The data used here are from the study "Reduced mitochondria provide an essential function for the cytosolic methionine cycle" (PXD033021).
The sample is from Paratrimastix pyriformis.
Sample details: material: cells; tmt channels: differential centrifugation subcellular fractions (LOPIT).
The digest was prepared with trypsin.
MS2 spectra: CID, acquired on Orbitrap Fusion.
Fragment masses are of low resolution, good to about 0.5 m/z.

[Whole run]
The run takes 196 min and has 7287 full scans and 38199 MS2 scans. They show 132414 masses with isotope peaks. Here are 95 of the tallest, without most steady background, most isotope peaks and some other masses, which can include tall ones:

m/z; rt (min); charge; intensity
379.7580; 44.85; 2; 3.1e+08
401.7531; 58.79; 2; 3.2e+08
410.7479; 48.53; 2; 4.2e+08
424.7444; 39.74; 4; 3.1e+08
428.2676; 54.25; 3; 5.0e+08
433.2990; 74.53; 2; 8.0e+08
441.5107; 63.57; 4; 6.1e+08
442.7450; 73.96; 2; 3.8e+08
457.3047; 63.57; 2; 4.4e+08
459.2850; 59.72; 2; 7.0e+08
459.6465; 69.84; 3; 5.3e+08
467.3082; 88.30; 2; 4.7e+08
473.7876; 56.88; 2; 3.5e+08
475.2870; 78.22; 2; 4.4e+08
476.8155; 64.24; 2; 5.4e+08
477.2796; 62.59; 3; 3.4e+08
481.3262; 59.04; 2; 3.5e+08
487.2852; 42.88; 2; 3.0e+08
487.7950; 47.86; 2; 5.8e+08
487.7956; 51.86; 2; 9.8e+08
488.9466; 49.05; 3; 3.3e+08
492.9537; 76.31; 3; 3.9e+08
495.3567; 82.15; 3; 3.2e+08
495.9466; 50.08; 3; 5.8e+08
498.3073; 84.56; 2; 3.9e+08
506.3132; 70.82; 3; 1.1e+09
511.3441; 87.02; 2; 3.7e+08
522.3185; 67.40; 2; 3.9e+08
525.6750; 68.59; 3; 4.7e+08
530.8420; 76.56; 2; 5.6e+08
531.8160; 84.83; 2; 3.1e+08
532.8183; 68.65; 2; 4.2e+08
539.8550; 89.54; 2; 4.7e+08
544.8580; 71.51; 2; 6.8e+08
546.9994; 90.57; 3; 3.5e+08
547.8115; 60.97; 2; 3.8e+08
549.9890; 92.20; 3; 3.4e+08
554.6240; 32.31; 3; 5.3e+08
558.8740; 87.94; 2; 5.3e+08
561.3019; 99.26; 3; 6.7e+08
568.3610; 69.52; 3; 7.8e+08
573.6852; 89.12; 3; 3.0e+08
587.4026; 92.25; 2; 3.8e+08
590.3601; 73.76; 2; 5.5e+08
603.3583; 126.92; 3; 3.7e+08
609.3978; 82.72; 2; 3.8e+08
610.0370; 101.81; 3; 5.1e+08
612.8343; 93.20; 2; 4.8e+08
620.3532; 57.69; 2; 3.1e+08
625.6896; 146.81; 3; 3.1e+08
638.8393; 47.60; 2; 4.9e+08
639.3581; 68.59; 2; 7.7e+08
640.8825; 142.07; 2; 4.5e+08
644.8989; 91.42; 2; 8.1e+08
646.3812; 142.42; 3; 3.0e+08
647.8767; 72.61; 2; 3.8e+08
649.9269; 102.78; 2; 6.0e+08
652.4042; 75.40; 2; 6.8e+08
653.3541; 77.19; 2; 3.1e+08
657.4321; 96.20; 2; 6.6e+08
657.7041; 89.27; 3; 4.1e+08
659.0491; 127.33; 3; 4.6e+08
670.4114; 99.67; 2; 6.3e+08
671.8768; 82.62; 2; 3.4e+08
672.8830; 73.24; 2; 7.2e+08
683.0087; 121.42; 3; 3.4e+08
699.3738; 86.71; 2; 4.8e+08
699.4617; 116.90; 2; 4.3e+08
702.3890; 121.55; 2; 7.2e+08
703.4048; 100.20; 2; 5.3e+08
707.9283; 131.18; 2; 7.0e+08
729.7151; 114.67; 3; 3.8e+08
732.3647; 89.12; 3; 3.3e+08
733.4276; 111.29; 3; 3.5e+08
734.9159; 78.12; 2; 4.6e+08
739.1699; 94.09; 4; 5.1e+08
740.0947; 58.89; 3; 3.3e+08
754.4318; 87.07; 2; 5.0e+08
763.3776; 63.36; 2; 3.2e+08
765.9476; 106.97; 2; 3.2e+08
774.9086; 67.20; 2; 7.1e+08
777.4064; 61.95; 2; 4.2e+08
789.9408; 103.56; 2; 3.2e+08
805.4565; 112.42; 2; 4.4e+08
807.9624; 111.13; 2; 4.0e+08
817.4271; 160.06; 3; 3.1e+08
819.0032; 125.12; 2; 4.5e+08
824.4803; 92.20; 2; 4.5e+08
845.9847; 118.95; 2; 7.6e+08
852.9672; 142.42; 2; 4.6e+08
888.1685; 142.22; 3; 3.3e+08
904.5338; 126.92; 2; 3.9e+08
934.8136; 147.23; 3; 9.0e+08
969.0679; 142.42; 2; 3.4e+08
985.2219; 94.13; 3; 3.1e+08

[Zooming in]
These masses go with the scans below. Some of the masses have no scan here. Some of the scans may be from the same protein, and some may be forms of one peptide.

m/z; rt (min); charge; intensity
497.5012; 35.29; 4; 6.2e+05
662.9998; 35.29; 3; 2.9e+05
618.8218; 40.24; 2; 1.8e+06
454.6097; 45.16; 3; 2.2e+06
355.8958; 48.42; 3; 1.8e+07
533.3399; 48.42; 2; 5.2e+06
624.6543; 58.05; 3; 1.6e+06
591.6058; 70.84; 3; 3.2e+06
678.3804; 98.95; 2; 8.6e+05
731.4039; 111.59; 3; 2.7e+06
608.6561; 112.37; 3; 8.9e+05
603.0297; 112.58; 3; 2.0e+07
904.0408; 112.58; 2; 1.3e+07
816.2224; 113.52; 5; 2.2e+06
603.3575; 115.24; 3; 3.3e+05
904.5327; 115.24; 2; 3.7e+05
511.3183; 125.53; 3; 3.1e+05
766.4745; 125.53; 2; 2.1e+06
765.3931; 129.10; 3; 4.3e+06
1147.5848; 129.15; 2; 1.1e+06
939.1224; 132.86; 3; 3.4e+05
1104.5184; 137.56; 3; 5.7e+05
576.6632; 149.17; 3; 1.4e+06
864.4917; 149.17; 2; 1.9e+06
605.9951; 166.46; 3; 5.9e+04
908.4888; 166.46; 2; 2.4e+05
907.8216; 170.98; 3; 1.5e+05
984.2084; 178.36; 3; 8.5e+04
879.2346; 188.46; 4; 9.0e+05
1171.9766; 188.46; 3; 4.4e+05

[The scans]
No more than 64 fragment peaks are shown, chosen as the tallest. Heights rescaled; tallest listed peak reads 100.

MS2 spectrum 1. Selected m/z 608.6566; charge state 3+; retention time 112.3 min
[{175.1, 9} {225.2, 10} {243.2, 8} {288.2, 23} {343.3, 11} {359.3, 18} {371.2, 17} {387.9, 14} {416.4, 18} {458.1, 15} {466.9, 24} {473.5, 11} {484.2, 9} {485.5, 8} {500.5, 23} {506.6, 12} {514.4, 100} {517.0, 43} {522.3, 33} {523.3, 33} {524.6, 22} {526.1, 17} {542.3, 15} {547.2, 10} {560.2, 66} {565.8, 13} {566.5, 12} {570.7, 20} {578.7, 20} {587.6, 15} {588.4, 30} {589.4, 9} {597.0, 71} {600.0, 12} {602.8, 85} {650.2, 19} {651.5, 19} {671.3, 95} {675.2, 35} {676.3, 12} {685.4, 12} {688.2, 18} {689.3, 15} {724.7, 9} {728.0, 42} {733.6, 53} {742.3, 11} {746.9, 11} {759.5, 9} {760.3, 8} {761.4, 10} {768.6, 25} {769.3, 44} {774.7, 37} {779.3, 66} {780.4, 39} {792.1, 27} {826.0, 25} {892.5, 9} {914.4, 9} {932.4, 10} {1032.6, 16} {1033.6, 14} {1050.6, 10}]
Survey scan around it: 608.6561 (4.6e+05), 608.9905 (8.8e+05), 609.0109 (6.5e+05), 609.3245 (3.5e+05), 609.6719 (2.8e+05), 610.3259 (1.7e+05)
Fragment matches:
- y1+, 175.1
- y2+, 288.2
- y3+, 359.3
- y4+, 522.3
- y5+, 650.2
- y6+, 779.3
- y7+, 892.5
- y9+, 1050.6
- y9++, 526.1
- b3+, 547.2
- b4+, 675.2
- b7+, 932.4
- b7++, 466.9
- b11++, 733.6
- b12++, 769.3
- y6-H2O+, 761.4
- b8-H2O++, 514.4
- precursor-H2O+++, 602.8
- b4+ iso1, 676.3
- y6+ iso1, 780.4
Sequence: (tmt)-MADQVGTIEQYALR 0.99
From: T-complex protein 1 subunit epsilon (PAPYR_797, A0ABQ8UUH6)

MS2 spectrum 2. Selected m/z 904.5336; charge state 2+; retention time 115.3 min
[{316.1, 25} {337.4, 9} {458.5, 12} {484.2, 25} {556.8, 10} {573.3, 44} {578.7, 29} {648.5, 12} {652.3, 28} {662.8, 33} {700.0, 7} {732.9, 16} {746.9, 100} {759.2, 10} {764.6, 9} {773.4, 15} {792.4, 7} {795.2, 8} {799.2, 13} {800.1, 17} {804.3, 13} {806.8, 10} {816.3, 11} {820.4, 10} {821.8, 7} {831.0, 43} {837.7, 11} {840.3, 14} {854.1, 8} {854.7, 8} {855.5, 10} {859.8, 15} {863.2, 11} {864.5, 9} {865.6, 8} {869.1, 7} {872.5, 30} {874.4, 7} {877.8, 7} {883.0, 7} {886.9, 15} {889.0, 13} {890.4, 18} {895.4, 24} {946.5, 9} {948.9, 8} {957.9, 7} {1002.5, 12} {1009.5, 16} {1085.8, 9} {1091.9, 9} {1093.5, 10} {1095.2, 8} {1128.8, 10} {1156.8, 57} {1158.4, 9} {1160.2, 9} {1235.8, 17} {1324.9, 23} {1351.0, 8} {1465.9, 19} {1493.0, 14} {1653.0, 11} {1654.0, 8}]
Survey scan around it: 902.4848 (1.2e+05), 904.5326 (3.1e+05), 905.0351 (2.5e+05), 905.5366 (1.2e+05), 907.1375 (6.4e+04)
Fragment matches:
- y3+, 316.1
- y5+, 484.2
- y7+, 652.3
- y8+, 1009.5
- y10+, 1235.8
- y11+, 1351.0
- y12+, 1465.9
- b2+, 458.5
- b3+, 573.3
- b5+, 799.2
- b6+, 1156.8
- b8+, 1324.9
- b8++, 662.8
- b10+, 1493.0
- b10++, 746.9
- b12++, 831.0
- precursor-H2O++, 895.4
Sequence: (tmt)-IDDILK(tmt)PAPAPAQ(deam) 0.99
From: T-complex protein 1 subunit epsilon (PAPYR_797, A0ABQ8UUH6)

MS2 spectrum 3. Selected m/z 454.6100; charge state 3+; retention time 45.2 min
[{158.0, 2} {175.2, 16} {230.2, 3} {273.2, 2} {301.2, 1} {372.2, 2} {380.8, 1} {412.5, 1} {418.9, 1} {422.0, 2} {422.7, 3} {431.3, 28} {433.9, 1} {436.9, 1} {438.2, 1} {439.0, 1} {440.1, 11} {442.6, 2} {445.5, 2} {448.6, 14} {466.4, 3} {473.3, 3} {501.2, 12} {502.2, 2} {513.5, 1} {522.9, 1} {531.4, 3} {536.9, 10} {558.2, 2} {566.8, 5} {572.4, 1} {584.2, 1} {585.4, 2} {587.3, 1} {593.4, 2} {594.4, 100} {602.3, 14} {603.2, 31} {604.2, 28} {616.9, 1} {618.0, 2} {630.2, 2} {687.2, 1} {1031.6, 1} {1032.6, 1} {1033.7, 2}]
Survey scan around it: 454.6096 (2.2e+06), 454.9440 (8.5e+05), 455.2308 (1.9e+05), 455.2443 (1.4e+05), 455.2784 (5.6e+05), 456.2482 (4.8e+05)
Fragment matches:
- y1+, 175.2
- y5++, 431.3
- y7++, 531.4
- b3+, 501.2
- b4+, 602.3
- b6++, 536.9
- b7++, 594.4
- y1-NH3+, 158.0
- a3+, 473.3
- precursor-H2O+++, 448.6
- b3+ iso1, 502.2
Sequence: (tmt)-AAETLK(tmt)DR 0.90
From: PPM-type phosphatase domain-containing protein (PAPYR_430, A0ABQ8UVP2)

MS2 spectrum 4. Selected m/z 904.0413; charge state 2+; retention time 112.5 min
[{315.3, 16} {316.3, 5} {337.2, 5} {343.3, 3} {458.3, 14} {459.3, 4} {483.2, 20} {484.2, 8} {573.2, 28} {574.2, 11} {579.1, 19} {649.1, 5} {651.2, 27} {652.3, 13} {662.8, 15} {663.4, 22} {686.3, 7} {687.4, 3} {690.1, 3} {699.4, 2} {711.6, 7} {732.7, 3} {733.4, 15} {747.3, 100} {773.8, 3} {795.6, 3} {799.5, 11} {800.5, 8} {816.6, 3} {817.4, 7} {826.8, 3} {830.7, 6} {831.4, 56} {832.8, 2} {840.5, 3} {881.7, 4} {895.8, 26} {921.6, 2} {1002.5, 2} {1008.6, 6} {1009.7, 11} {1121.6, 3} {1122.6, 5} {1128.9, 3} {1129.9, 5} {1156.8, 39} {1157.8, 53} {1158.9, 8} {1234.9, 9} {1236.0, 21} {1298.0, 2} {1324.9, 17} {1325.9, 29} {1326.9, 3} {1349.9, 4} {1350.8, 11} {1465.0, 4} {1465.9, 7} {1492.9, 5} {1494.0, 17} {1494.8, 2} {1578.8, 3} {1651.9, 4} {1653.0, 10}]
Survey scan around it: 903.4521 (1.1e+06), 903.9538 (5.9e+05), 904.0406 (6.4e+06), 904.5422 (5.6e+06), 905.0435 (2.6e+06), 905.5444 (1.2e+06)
Against scan 2, the neutral mass is about 0.98 Da lighter. The peaks in common include scan 2's b2+, b3+, b5+, b6+, b8+, b10+, b10++ and b12++.
Fragment matches:
- y5+, 483.2
- y7+, 651.2
- y8+, 1008.6
- y9+, 1121.6
- y10+, 1234.9
- y11+, 1349.9
- y12++, 733.4
- b1+, 343.3
- b2+, 458.3
- b3+, 573.2
- b4+, 686.3
- b5+, 799.5
- b6+, 1156.8
- b6++, 579.1
- b8+, 1324.9
- b10+, 1492.9
- b10++, 747.3
- b12++, 831.4
- b7-H2O+, 1236.0
- a6+, 1128.9
- y3+ or a1+, 315.3
- b2+ iso1, 459.3
- y5+ iso1, 484.2
- b3+ iso1, 574.2
- y7+ iso1, 652.3
- b4+ iso1, 687.4
Sequence: (tmt)-IDDILK(tmt)PAPAPAQ 0.99
From: T-complex protein 1 subunit epsilon (PAPYR_797, A0ABQ8UUH6)

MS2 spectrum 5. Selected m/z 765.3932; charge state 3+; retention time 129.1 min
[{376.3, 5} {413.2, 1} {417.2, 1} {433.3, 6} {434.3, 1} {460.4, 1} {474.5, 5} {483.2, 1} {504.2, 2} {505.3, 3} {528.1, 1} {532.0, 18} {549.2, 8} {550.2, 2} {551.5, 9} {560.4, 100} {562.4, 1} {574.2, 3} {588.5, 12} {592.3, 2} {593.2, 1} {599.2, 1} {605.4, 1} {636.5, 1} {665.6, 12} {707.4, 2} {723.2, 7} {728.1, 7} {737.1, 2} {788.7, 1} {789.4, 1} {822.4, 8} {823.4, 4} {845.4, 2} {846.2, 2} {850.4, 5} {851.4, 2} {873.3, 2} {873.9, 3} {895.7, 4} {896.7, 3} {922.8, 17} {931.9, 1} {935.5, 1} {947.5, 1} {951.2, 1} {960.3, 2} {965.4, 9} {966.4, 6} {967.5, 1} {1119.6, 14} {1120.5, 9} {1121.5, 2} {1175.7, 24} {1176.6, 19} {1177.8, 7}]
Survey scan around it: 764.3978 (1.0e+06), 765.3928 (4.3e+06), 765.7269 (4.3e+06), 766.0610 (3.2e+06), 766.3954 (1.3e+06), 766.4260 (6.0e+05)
Fragment matches:
- y1+, 376.3
- y2+, 505.3
- y3+, 592.3
- y4+, 707.4
- y5+, 822.4
- y8+, 1119.6
- y8++, 560.4
- y10++, 665.6
- b3+, 549.2
- b6+, 850.4
- b7+, 965.4
- b8++, 532.0
- b9+, 1175.7
- b9++, 588.5
- b12++, 737.1
- b15++, 895.7
- y8-H2O++, 551.5
- b3+ iso1, 550.2
- y5+ iso1, 823.4
- b6+ iso1, 851.4
- b7+ iso1, 966.4
- y8+ iso1, 1120.5
- b9+ iso1, 1176.6
Sequence: (tmt)-TSMPGFDPIPSLDDSEK(tmt) 0.99
From: PPM-type phosphatase domain-containing protein (PAPYR_430, A0ABQ8UVP2)

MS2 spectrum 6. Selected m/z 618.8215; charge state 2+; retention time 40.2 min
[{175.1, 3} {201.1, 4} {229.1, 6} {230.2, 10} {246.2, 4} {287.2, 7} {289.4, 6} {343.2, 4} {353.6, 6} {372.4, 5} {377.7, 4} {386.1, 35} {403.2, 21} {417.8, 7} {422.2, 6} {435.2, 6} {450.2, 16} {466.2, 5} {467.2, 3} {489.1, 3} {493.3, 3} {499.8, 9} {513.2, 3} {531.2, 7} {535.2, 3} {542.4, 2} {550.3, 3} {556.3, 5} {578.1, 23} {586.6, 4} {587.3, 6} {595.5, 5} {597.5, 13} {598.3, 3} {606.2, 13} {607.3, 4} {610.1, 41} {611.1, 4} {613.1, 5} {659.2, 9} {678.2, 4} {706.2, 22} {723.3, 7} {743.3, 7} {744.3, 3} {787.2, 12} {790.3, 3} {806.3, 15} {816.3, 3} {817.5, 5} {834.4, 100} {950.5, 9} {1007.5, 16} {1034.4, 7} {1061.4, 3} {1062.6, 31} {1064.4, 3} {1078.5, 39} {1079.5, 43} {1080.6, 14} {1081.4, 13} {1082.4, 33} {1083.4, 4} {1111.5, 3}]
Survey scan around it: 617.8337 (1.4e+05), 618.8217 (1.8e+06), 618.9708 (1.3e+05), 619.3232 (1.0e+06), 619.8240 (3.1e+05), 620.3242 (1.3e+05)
Fragment matches:
- y1+, 175.1
- y3+, 403.2
- y4+, 531.2
- y5+, 659.2
- y6+, 787.2
- y7+, 950.5
- b1+, 287.2
- b2+, 450.2
- b3+, 578.1
- b4+, 706.2
- b5+, 834.4
- b7+, 1062.6
- y3-NH3+, 386.1
- y4-H2O+, 513.2
- b5-H2O+, 816.3
- b5-NH3+, 817.5
- a2+, 422.2
- a3+, 550.3
- a5+, 806.3
- precursor-H2O++, 610.1
Sequence: (tmt)-GYQQQPMR 0.99
From: PPM-type phosphatase domain-containing protein (PAPYR_430, A0ABQ8UVP2)

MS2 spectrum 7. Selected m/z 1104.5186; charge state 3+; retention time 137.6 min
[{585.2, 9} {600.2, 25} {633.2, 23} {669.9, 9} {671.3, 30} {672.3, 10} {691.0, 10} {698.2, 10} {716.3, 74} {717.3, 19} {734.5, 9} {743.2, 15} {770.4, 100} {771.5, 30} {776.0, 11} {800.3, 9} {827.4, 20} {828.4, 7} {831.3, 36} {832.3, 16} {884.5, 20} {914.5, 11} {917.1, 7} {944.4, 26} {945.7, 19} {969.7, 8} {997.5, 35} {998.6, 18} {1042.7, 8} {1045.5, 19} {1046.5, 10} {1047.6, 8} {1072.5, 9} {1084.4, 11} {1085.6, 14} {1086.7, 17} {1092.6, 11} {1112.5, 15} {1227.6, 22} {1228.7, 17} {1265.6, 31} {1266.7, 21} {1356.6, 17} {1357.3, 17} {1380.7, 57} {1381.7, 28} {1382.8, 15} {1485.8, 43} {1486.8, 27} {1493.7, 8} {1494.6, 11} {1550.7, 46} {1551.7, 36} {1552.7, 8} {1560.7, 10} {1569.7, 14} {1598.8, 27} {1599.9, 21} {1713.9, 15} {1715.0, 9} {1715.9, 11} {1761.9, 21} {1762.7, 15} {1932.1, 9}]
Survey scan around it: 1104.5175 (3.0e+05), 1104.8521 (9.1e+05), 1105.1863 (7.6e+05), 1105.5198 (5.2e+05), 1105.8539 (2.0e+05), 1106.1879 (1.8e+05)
Fragment matches:
- y4+, 585.2
- y5+, 716.3
- y6+, 831.3
- y7+, 944.4
- y8+, 1045.5
- y10+, 1265.6
- y10++, 633.2
- y11+, 1380.7
- y11++, 691.0
- y12+, 1493.7
- y13+, 1550.7
- y13++, 776.0
- y14+, 1713.9
- y17++, 1042.7
- b4+, 600.2
- b5+, 671.3
- b6+, 770.4
- b7+, 827.4
- b8+, 884.5
- b9+, 997.5
- b10+, 1112.5
- b11+, 1227.6
- b13+, 1485.8
- b14+, 1598.8
- b14++, 800.3
- b15+, 1761.9
- b27++, 1569.7
- y9-H2O+, 1084.4
- b12+ or y24++, 1356.6
- b5+ iso1, 672.3
- y5+ iso1, 717.3
- b6+ iso1, 771.5
- b7+ iso1, 828.4
- y6+ iso1, 832.3
- b9+ iso1, 998.6
- y8+ iso1, 1046.5
- b11+ iso1, 1228.7
- y10+ iso1, 1266.7
- y11+ iso1, 1381.7
- b13+ iso1, 1486.8
- y13+ iso1, 1551.7
- b14+ iso1, 1599.9
- y14+ iso1, 1715.0
- b15+ iso1, 1762.7
Sequence: (tmt)-PSADAVGGLDDEELYGLDYGTLDMC(cam)LHR 0.98
From: PPM-type phosphatase domain-containing protein (PAPYR_430, A0ABQ8UVP2)

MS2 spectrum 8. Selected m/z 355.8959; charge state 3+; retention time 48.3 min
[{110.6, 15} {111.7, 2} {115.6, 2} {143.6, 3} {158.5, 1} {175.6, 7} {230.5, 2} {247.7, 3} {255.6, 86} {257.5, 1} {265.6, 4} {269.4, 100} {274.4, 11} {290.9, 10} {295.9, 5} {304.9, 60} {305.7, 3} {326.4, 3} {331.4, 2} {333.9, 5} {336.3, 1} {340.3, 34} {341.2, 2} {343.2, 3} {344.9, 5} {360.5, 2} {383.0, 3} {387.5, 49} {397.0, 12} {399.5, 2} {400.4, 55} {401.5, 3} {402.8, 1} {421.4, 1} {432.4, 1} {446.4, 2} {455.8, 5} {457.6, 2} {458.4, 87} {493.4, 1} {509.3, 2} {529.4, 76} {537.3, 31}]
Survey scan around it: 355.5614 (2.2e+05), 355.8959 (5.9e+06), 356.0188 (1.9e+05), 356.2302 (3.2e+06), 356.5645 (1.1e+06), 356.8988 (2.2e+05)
Fragment matches:
- y2+, 274.4
- y3+, 387.5
- y4+, 458.4
- y5+, 529.4
- y6++, 333.9
- b1+, 343.2
- b2+, 400.4
- b3+, 537.3
- b3++, 269.4
- b4++, 304.9
- b5++, 340.3
- b6++, 397.0
- b7++, 446.4
- b2+ iso1, 401.5
Sequence: (tmt)-LGHAALVR 0.99
From: T-complex protein 1 subunit epsilon (PAPYR_797, A0ABQ8UUH6)

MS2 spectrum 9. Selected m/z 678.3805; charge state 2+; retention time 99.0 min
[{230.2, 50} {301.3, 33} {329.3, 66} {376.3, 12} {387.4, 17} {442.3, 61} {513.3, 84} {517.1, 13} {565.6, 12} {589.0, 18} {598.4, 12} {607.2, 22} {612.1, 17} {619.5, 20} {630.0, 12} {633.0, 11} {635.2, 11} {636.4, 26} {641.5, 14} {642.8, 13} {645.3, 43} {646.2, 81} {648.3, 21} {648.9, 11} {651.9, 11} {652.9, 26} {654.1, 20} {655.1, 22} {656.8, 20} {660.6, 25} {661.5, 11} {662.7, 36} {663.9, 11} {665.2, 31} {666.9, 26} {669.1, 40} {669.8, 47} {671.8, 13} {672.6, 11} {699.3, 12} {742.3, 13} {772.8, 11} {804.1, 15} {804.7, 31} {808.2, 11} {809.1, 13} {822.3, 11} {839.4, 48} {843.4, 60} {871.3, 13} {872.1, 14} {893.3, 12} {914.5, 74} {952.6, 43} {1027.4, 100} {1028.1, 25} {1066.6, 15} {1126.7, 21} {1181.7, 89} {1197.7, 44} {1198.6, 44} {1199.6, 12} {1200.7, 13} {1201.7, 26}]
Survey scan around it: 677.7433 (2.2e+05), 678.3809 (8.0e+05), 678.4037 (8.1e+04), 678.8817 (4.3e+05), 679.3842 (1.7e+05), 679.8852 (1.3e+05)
Fragment matches:
- y6+, 843.4
- y7+, 914.5
- y8+, 1027.4
- b1+, 329.3
- b2+, 442.3
- b3+, 513.3
- b5+, 839.4
- b6+, 952.6
- b7+, 1066.6
- b8+, 1181.7
- a1+, 301.3
- precursor-H2O++, 669.8
Sequence: (tmt)-VLAYYINDR 0.95
From: PPM-type phosphatase domain-containing protein (PAPYR_430, A0ABQ8UVP2)

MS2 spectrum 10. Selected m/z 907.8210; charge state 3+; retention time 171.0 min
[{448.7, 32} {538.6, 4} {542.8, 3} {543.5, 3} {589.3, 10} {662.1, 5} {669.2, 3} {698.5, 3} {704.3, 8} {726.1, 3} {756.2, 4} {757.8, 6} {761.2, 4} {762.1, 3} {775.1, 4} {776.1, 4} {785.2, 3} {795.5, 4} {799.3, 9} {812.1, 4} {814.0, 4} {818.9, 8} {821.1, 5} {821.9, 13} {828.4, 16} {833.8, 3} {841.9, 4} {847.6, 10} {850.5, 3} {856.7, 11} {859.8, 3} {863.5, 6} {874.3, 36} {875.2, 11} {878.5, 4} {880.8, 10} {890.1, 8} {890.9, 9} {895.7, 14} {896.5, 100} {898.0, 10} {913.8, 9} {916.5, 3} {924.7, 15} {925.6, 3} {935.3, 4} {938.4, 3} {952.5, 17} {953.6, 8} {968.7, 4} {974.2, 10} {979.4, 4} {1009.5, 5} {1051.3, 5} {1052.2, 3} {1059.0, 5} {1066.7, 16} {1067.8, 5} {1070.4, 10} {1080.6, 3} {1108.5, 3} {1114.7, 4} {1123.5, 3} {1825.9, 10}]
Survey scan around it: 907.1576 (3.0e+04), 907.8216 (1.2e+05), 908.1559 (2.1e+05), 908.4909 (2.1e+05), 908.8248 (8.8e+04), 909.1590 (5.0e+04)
Fragment matches:
- y7+, 799.3
- y8+, 896.5
- y8++, 448.7
- y10+, 1066.7
- y18++, 924.7
- y19++, 974.2
- b7+, 704.3
- b9+, 874.3
- b11+, 1070.4
- b17++, 828.4
- b19+, 1825.9
- b19++, 913.8
- y8-H2O+, 878.5
- y22-H2O++, 1114.7
- b16-H2O++, 776.1
- y5+ or b6+, 589.3
- b9+ iso1, 875.2
- y10+ iso1, 1067.8
Sequence: AFADALDAVPVALAENSGLPPIETLAR 0.90
From: T-complex protein 1 subunit epsilon (PAPYR_797, A0ABQ8UUH6)

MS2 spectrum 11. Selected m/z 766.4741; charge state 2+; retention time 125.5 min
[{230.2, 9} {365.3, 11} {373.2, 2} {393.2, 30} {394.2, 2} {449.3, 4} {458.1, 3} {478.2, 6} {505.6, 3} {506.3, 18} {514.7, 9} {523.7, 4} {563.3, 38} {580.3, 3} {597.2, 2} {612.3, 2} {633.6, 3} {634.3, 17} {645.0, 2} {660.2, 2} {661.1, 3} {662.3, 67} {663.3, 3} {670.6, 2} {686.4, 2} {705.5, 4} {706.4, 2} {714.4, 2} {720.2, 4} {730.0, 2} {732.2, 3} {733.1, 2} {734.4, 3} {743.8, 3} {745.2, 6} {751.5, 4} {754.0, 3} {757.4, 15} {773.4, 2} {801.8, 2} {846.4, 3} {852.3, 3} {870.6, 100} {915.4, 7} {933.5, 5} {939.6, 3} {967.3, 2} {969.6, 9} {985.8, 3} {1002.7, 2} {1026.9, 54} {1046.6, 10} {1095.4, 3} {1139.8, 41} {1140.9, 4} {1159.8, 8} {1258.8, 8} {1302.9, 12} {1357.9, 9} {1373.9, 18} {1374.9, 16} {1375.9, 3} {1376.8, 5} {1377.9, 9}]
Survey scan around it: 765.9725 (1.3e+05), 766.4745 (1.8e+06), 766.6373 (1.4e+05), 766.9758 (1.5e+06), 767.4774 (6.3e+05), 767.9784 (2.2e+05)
Fragment matches:
- y3+, 373.2
- y6+, 686.4
- y8+, 870.6
- y9+, 969.6
- y10+, 1026.9
- y11+, 1139.8
- b1+, 393.2
- b2+, 506.3
- b3+, 563.3
- b4+, 662.3
- b6+, 846.4
- b7+, 933.5
- b8+, 1046.6
- b9+, 1159.8
- b10+, 1258.8
- b11+, 1357.9
- b7-H2O+, 915.4
- a1+, 365.3
- a2+, 478.2
- a4+, 634.3
- precursor-H2O++, 757.4
- b1+ iso1, 394.2
- b4+ iso1, 663.3
- y11+ iso1, 1140.9
Sequence: (tmt)-YLGVPSSLIVVR 0.99
From: PPM-type phosphatase domain-containing protein (PAPYR_430, A0ABQ8UVP2)

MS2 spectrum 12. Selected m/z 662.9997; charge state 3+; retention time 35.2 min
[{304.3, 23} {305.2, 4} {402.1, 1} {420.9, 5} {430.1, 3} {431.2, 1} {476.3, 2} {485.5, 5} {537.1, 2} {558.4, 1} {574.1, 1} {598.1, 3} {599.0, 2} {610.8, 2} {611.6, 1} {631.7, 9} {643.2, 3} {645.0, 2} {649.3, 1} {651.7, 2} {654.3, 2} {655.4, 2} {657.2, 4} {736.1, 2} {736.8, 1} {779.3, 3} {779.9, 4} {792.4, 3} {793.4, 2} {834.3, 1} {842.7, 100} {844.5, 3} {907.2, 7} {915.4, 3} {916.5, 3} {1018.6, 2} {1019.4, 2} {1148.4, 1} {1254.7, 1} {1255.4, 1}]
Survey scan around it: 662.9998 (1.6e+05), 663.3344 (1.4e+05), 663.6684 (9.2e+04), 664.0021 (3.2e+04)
Fragment matches:
- y2+, 304.3
- y7++, 420.9
- y10++, 598.1
- y13++, 779.9
- b2+, 430.1
- b5+, 792.4
- b7+, 1018.6
- b13++, 842.7
- b14++, 907.2
- y5-H2O+, 654.3
- precursor-H2O+++, 657.2
- b2+ iso1, 431.2
- b5+ iso1, 793.4
Sequence: (tmt)-AEPQHPEEPARPDER 0.99
From: PPM-type phosphatase domain-containing protein (PAPYR_430, A0ABQ8UVP2)

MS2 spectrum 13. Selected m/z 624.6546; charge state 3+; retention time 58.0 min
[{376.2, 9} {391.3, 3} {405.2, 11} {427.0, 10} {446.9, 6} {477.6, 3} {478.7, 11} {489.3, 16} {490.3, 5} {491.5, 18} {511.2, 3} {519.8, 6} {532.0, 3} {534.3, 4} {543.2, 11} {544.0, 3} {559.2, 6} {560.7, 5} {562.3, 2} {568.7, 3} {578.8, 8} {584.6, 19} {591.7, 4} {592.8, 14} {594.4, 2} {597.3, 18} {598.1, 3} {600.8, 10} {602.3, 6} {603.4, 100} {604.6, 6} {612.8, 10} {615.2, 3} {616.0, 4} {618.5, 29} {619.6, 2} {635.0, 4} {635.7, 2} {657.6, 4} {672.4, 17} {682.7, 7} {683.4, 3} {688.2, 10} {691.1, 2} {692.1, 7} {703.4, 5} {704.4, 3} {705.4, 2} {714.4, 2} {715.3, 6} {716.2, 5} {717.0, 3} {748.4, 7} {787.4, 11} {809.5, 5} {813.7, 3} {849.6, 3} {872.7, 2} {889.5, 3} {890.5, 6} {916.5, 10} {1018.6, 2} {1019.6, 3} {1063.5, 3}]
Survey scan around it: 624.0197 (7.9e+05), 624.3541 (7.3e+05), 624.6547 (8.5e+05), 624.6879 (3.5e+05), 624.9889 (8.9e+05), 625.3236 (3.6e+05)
Fragment matches:
- y5+, 559.2
- y6+, 688.2
- y7+, 787.4
- y8+, 916.5
- y9+, 1063.5
- y10++, 600.8
- b4+, 672.4
- b5+, 809.5
- b5++, 405.2
- b6++, 478.7
- b7++, 543.2
- b8++, 592.8
Sequence: (tmt)-TILDHM(ox)EVENQAAR 0.99
From: T-complex protein 1 subunit epsilon (PAPYR_797, A0ABQ8UUH6)

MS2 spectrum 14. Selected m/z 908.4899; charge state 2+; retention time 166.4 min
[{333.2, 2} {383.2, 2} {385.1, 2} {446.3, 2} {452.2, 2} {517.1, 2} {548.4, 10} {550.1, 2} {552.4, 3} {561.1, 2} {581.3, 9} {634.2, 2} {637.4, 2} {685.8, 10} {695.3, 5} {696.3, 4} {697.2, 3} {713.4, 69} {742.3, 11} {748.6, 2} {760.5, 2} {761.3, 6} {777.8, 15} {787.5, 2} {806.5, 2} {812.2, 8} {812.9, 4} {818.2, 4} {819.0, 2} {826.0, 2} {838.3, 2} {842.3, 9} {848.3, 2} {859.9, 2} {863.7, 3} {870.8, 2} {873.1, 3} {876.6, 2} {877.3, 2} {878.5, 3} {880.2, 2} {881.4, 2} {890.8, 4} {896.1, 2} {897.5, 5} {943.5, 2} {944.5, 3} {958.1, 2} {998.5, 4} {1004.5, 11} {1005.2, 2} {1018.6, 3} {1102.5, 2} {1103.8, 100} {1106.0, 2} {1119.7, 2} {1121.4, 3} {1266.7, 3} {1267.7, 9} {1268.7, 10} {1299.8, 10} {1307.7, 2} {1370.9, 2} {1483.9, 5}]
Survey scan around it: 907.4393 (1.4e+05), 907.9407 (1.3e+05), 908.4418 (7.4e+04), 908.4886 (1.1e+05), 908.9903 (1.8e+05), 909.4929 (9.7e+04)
Fragment matches:
- y3+, 333.2
- y4+, 446.3
- y5+, 517.1
- y7+, 713.4
- y8+, 812.2
- y10+, 998.5
- b8+, 1004.5
- b9+, 1103.8
- b11+, 1299.8
- b12+, 1370.9
- b13+, 1483.9
- y7-H2O+, 695.3
Sequence: (tmt)-AFADALDAVPVALAEN 0.90
From: T-complex protein 1 subunit epsilon (PAPYR_797, A0ABQ8UUH6)

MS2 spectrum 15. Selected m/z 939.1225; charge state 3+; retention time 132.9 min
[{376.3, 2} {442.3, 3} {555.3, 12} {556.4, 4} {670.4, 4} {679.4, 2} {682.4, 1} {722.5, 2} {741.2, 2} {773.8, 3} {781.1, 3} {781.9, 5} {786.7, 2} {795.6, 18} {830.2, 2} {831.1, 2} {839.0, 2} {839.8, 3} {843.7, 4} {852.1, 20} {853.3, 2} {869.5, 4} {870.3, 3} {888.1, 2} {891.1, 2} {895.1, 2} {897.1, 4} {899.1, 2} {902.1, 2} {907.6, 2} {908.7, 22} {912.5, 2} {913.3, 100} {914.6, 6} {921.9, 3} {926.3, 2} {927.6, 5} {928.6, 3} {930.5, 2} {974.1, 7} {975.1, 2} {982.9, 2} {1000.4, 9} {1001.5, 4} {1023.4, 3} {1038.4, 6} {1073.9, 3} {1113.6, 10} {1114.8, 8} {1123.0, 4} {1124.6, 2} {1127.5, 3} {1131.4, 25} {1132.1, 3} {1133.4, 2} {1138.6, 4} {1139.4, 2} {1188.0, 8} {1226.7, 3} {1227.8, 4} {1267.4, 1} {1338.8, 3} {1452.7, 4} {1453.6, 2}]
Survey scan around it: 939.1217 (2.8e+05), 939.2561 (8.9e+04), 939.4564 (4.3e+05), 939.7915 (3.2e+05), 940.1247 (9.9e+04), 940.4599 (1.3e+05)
Fragment matches:
- y4+, 442.3
- y5+, 555.3
- y6+, 670.4
- y8+, 869.5
- y9+, 1000.4
- y10+, 1113.6
- y11+, 1226.7
- y15++, 839.8
- y16++, 897.1
- b6+, 1023.4
- b7+, 1138.6
- b9+, 1338.8
- b10+, 1452.7
- b11++, 795.6
- b12++, 852.1
- b13++, 908.7
- b14++, 974.1
- b17++, 1131.4
- y5+ iso1, 556.4
- y9+ iso1, 1001.5
- y10+ iso1, 1114.8
- b7+ iso1, 1139.4
- b10+ iso1, 1453.6
Sequence: (tmt)-C(cam)QWGFDDEANHLLMQADLPAVR 0.99
From: T-complex protein 1 subunit epsilon (PAPYR_797, A0ABQ8UUH6)

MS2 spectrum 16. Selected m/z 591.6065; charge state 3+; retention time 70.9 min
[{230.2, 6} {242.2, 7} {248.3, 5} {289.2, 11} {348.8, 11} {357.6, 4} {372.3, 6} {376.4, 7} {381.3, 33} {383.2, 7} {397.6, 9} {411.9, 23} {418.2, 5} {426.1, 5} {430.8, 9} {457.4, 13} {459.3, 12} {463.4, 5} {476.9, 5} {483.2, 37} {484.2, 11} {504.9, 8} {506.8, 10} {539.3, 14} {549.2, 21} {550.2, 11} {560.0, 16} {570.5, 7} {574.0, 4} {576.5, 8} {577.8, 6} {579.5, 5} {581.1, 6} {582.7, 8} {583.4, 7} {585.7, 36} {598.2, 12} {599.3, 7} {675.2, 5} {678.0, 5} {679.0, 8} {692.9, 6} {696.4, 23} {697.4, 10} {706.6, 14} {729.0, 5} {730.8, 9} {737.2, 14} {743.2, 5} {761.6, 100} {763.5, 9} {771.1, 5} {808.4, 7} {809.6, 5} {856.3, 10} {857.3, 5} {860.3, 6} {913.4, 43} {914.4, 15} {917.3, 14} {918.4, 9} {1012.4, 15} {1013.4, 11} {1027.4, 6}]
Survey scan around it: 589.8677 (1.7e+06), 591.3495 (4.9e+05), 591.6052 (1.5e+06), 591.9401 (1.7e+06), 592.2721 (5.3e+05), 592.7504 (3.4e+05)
Fragment matches:
- y3+, 289.2
- y4+, 426.1
- y5+, 483.2
- y5++, 242.2
- y6+, 598.2
- y7+, 761.6
- y7++, 381.3
- y8+, 860.3
- y8++, 430.8
- y9+, 917.3
- y9++, 459.3
- y10++, 539.3
- b2+, 418.2
- b3+, 549.2
- b4+, 696.4
- b4++, 348.8
- b5+, 856.3
- b6+, 913.4
- b6++, 457.4
- b7+, 1012.4
- b7++, 506.8
- precursor-H2O+++, 585.7
- y5+ iso1, 484.2
- b4+ iso1, 697.4
- b5+ iso1, 857.3
- b6+ iso1, 914.4
- y9+ iso1, 918.4
- b7+ iso1, 1013.4
Sequence: (tmt)-TSMFC(cam)GVYDGHGGR 0.99
From: PPM-type phosphatase domain-containing protein (PAPYR_430, A0ABQ8UVP2)

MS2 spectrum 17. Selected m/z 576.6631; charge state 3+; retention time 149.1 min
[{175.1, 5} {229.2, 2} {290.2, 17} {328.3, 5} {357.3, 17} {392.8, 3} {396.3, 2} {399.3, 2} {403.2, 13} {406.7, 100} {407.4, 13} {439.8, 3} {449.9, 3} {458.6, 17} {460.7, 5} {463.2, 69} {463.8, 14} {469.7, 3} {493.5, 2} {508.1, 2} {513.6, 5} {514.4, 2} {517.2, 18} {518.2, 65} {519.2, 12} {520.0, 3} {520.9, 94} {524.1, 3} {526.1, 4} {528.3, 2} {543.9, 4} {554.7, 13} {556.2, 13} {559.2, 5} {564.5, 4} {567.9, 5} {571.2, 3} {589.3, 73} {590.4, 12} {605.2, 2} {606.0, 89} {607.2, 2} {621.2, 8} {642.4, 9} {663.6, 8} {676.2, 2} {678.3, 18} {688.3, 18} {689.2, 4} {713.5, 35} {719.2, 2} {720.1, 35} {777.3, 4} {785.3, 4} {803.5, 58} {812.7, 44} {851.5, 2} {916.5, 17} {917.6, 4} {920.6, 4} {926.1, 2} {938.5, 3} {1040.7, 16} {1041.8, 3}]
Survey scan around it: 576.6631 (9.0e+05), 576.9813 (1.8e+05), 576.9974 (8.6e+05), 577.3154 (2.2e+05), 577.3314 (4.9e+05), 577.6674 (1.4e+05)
Fragment matches:
- y1+, 175.1
- y2+, 290.2
- y3+, 403.2
- y4+, 518.2
- y5+, 589.3
- y6+, 688.3
- y7+, 803.5
- y8+, 916.5
- y8++, 458.6
- y10++, 543.9
- b3+, 513.6
- b4+, 642.4
- b5+, 713.5
- b5++, 357.3
- b6+, 812.7
- b7++, 463.2
- b8+, 1040.7
- b8++, 520.9
- b10++, 606.0
- b11++, 663.6
- b12++, 720.1
- b2-H2O+, 396.3
- b3+ iso1, 514.4
- y4+ iso1, 519.2
- y5+ iso1, 590.4
- y6+ iso1, 689.2
- y8+ iso1, 917.6
- b8+ iso1, 1041.8
Sequence: (tmt)-IAVEAVLDVADLDR 0.99
From: T-complex protein 1 subunit epsilon (PAPYR_797, A0ABQ8UUH6)

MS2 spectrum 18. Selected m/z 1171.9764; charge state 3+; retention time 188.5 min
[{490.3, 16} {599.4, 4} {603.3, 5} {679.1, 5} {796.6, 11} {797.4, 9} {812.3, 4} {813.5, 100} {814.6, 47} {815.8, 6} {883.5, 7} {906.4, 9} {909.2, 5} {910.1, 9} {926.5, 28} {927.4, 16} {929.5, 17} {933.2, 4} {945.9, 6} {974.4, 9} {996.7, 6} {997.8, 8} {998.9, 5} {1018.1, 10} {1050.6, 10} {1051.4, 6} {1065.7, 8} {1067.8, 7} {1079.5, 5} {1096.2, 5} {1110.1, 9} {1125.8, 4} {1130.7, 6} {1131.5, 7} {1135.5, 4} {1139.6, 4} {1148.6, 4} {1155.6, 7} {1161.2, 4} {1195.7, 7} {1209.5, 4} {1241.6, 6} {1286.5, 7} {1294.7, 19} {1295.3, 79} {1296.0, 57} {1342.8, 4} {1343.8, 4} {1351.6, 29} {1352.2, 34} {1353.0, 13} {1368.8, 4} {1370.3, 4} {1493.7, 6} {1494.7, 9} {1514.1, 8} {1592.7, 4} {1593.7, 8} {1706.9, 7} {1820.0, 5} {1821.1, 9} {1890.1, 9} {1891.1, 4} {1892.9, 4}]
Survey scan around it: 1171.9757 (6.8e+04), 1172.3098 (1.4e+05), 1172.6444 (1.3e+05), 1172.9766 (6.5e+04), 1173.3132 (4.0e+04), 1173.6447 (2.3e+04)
Fragment matches:
- y2+, 490.3
- y3+, 603.3
- y5+, 813.5
- y6+, 926.5
- y7+, 997.8
- y8+, 1125.8
- y20++, 1139.6
- b6+, 906.4
- b9+, 1135.5
- b13+, 1493.7
- b14+, 1592.7
- b16++, 910.1
- b17+, 1890.1
- b18++, 974.4
- b24++, 1294.7
- b25++, 1351.6
- y5-NH3+, 796.6
- y24-H2O++, 1296.0
- y5+ iso1, 814.6
- y6+ iso1, 927.4
- y7+ iso1, 998.9
- b17+ iso1, 1891.1
Sequence: (tmt)-SMDDEVGDGTTGVVILAGSLLEQALPLINK(tmt) 0.90
From: T-complex protein 1 subunit epsilon (PAPYR_797, A0ABQ8UUH6)

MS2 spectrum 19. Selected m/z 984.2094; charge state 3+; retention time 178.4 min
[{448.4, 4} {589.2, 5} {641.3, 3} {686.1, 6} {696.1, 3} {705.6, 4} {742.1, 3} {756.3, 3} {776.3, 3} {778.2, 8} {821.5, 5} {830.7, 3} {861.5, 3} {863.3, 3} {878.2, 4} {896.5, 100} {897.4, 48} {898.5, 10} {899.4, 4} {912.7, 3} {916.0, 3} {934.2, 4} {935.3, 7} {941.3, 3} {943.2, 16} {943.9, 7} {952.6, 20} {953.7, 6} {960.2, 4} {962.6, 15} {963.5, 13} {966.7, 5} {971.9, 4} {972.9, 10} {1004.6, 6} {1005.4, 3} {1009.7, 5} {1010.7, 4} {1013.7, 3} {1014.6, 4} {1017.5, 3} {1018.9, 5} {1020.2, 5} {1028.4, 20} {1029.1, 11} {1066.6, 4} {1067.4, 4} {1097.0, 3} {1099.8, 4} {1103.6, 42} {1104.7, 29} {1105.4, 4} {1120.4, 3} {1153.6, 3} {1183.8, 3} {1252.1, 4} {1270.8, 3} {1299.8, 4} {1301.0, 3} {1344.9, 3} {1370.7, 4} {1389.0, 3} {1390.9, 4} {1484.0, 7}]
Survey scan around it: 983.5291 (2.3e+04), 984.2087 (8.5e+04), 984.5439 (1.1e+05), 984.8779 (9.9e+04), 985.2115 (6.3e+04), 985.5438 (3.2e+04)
Against scan 10, this peptide measures about 229.17 Da heavier. Recurring here: that scan's y8+ and y10+. Moved by the same mass, divided by the ion's charge: that scan's b9+ to 1103.6, b11+ to 1299.8, b17++ to 943.2, b19++ to 1028.4.
Fragment matches:
- y8+, 896.5
- y10+, 1066.6
- y25++, 1252.1
- b2+, 448.4
- b8+, 1004.6
- b9+, 1103.6
- b11+, 1299.8
- b12+, 1370.7
- b13+, 1484.0
- b14++, 778.2
- b17++, 943.2
- b19++, 1028.4
- b18-H2O++, 962.6
- y8+ iso1, 897.4
- b8+ iso1, 1005.4
- b9+ iso1, 1104.7
- b11+ iso1, 1301.0
Sequence: (tmt)-AFADALDAVPVALAENSGLPPIETLAR 0.99
From: T-complex protein 1 subunit epsilon (PAPYR_797, A0ABQ8UUH6)

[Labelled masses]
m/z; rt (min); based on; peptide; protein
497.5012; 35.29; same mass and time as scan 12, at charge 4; (tmt)-AEPQHPEEPARPDER; PPM-type phosphatase domain-containing protein (A0ABQ8UVP2)
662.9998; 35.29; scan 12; (tmt)-AEPQHPEEPARPDER; PPM-type phosphatase domain-containing protein (A0ABQ8UVP2)
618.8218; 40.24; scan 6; (tmt)-GYQQQPMR; PPM-type phosphatase domain-containing protein (A0ABQ8UVP2)
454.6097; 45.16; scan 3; (tmt)-AAETLK(tmt)DR; PPM-type phosphatase domain-containing protein (A0ABQ8UVP2)
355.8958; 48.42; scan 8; (tmt)-LGHAALVR; T-complex protein 1 subunit epsilon (A0ABQ8UUH6)
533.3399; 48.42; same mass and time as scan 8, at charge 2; (tmt)-LGHAALVR; T-complex protein 1 subunit epsilon (A0ABQ8UUH6)
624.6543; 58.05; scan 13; (tmt)-TILDHM(ox)EVENQAAR; T-complex protein 1 subunit epsilon (A0ABQ8UUH6)
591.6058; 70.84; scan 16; (tmt)-TSMFC(cam)GVYDGHGGR; PPM-type phosphatase domain-containing protein (A0ABQ8UVP2)
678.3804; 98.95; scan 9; (tmt)-VLAYYINDR; PPM-type phosphatase domain-containing protein (A0ABQ8UVP2)
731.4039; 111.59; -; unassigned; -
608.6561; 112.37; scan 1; (tmt)-MADQVGTIEQYALR; T-complex protein 1 subunit epsilon (A0ABQ8UUH6)
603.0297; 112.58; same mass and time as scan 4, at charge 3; (tmt)-IDDILK(tmt)PAPAPAQ; T-complex protein 1 subunit epsilon (A0ABQ8UUH6)
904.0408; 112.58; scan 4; (tmt)-IDDILK(tmt)PAPAPAQ; T-complex protein 1 subunit epsilon (A0ABQ8UUH6)
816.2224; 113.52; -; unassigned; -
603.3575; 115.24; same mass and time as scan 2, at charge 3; (tmt)-IDDILK(tmt)PAPAPAQ(deam); T-complex protein 1 subunit epsilon (A0ABQ8UUH6)
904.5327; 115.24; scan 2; (tmt)-IDDILK(tmt)PAPAPAQ(deam); T-complex protein 1 subunit epsilon (A0ABQ8UUH6)
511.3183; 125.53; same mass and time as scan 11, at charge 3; (tmt)-YLGVPSSLIVVR; PPM-type phosphatase domain-containing protein (A0ABQ8UVP2)
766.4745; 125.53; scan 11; (tmt)-YLGVPSSLIVVR; PPM-type phosphatase domain-containing protein (A0ABQ8UVP2)
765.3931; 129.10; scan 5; (tmt)-TSMPGFDPIPSLDDSEK(tmt); PPM-type phosphatase domain-containing protein (A0ABQ8UVP2)
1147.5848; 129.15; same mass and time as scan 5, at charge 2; (tmt)-TSMPGFDPIPSLDDSEK(tmt); PPM-type phosphatase domain-containing protein (A0ABQ8UVP2)
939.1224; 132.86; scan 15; (tmt)-C(cam)QWGFDDEANHLLMQADLPAVR; T-complex protein 1 subunit epsilon (A0ABQ8UUH6)
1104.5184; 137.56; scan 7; (tmt)-PSADAVGGLDDEELYGLDYGTLDMC(cam)LHR; PPM-type phosphatase domain-containing protein (A0ABQ8UVP2)
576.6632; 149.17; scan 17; (tmt)-IAVEAVLDVADLDR; T-complex protein 1 subunit epsilon (A0ABQ8UUH6)
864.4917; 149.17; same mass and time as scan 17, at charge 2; (tmt)-IAVEAVLDVADLDR; T-complex protein 1 subunit epsilon (A0ABQ8UUH6)
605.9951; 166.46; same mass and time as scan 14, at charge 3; (tmt)-AFADALDAVPVALAEN; T-complex protein 1 subunit epsilon (A0ABQ8UUH6)
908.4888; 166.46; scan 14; (tmt)-AFADALDAVPVALAEN; T-complex protein 1 subunit epsilon (A0ABQ8UUH6)
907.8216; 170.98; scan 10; AFADALDAVPVALAENSGLPPIETLAR; T-complex protein 1 subunit epsilon (A0ABQ8UUH6)
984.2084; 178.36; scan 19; (tmt)-AFADALDAVPVALAENSGLPPIETLAR; T-complex protein 1 subunit epsilon (A0ABQ8UUH6)
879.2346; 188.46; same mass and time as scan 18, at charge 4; (tmt)-SMDDEVGDGTTGVVILAGSLLEQALPLINK(tmt); T-complex protein 1 subunit epsilon (A0ABQ8UUH6)
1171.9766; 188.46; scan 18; (tmt)-SMDDEVGDGTTGVVILAGSLLEQALPLINK(tmt); T-complex protein 1 subunit epsilon (A0ABQ8UUH6)

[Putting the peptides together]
- Scans 1, 2, 4, 8, 10, 13, 14, 15, 17, 18 and 19: 9 peptides of T-complex protein 1 subunit epsilon (PAPYR_797, A0ABQ8UUH6). These scans cover residues 76-89, 97-126, 188-201, 302-323, 353-360, 437-477 and 531-543 of its 543 residues.
- Scans 3, 5, 6, 7, 9, 11, 12 and 16: 8 peptides of PPM-type phosphatase domain-containing protein (PAPYR_430, A0ABQ8UVP2). These scans cover residues 11-18, 53-69, 154-162, 323-362, 469-483, 551-564 and 750-757 of its 774 residues.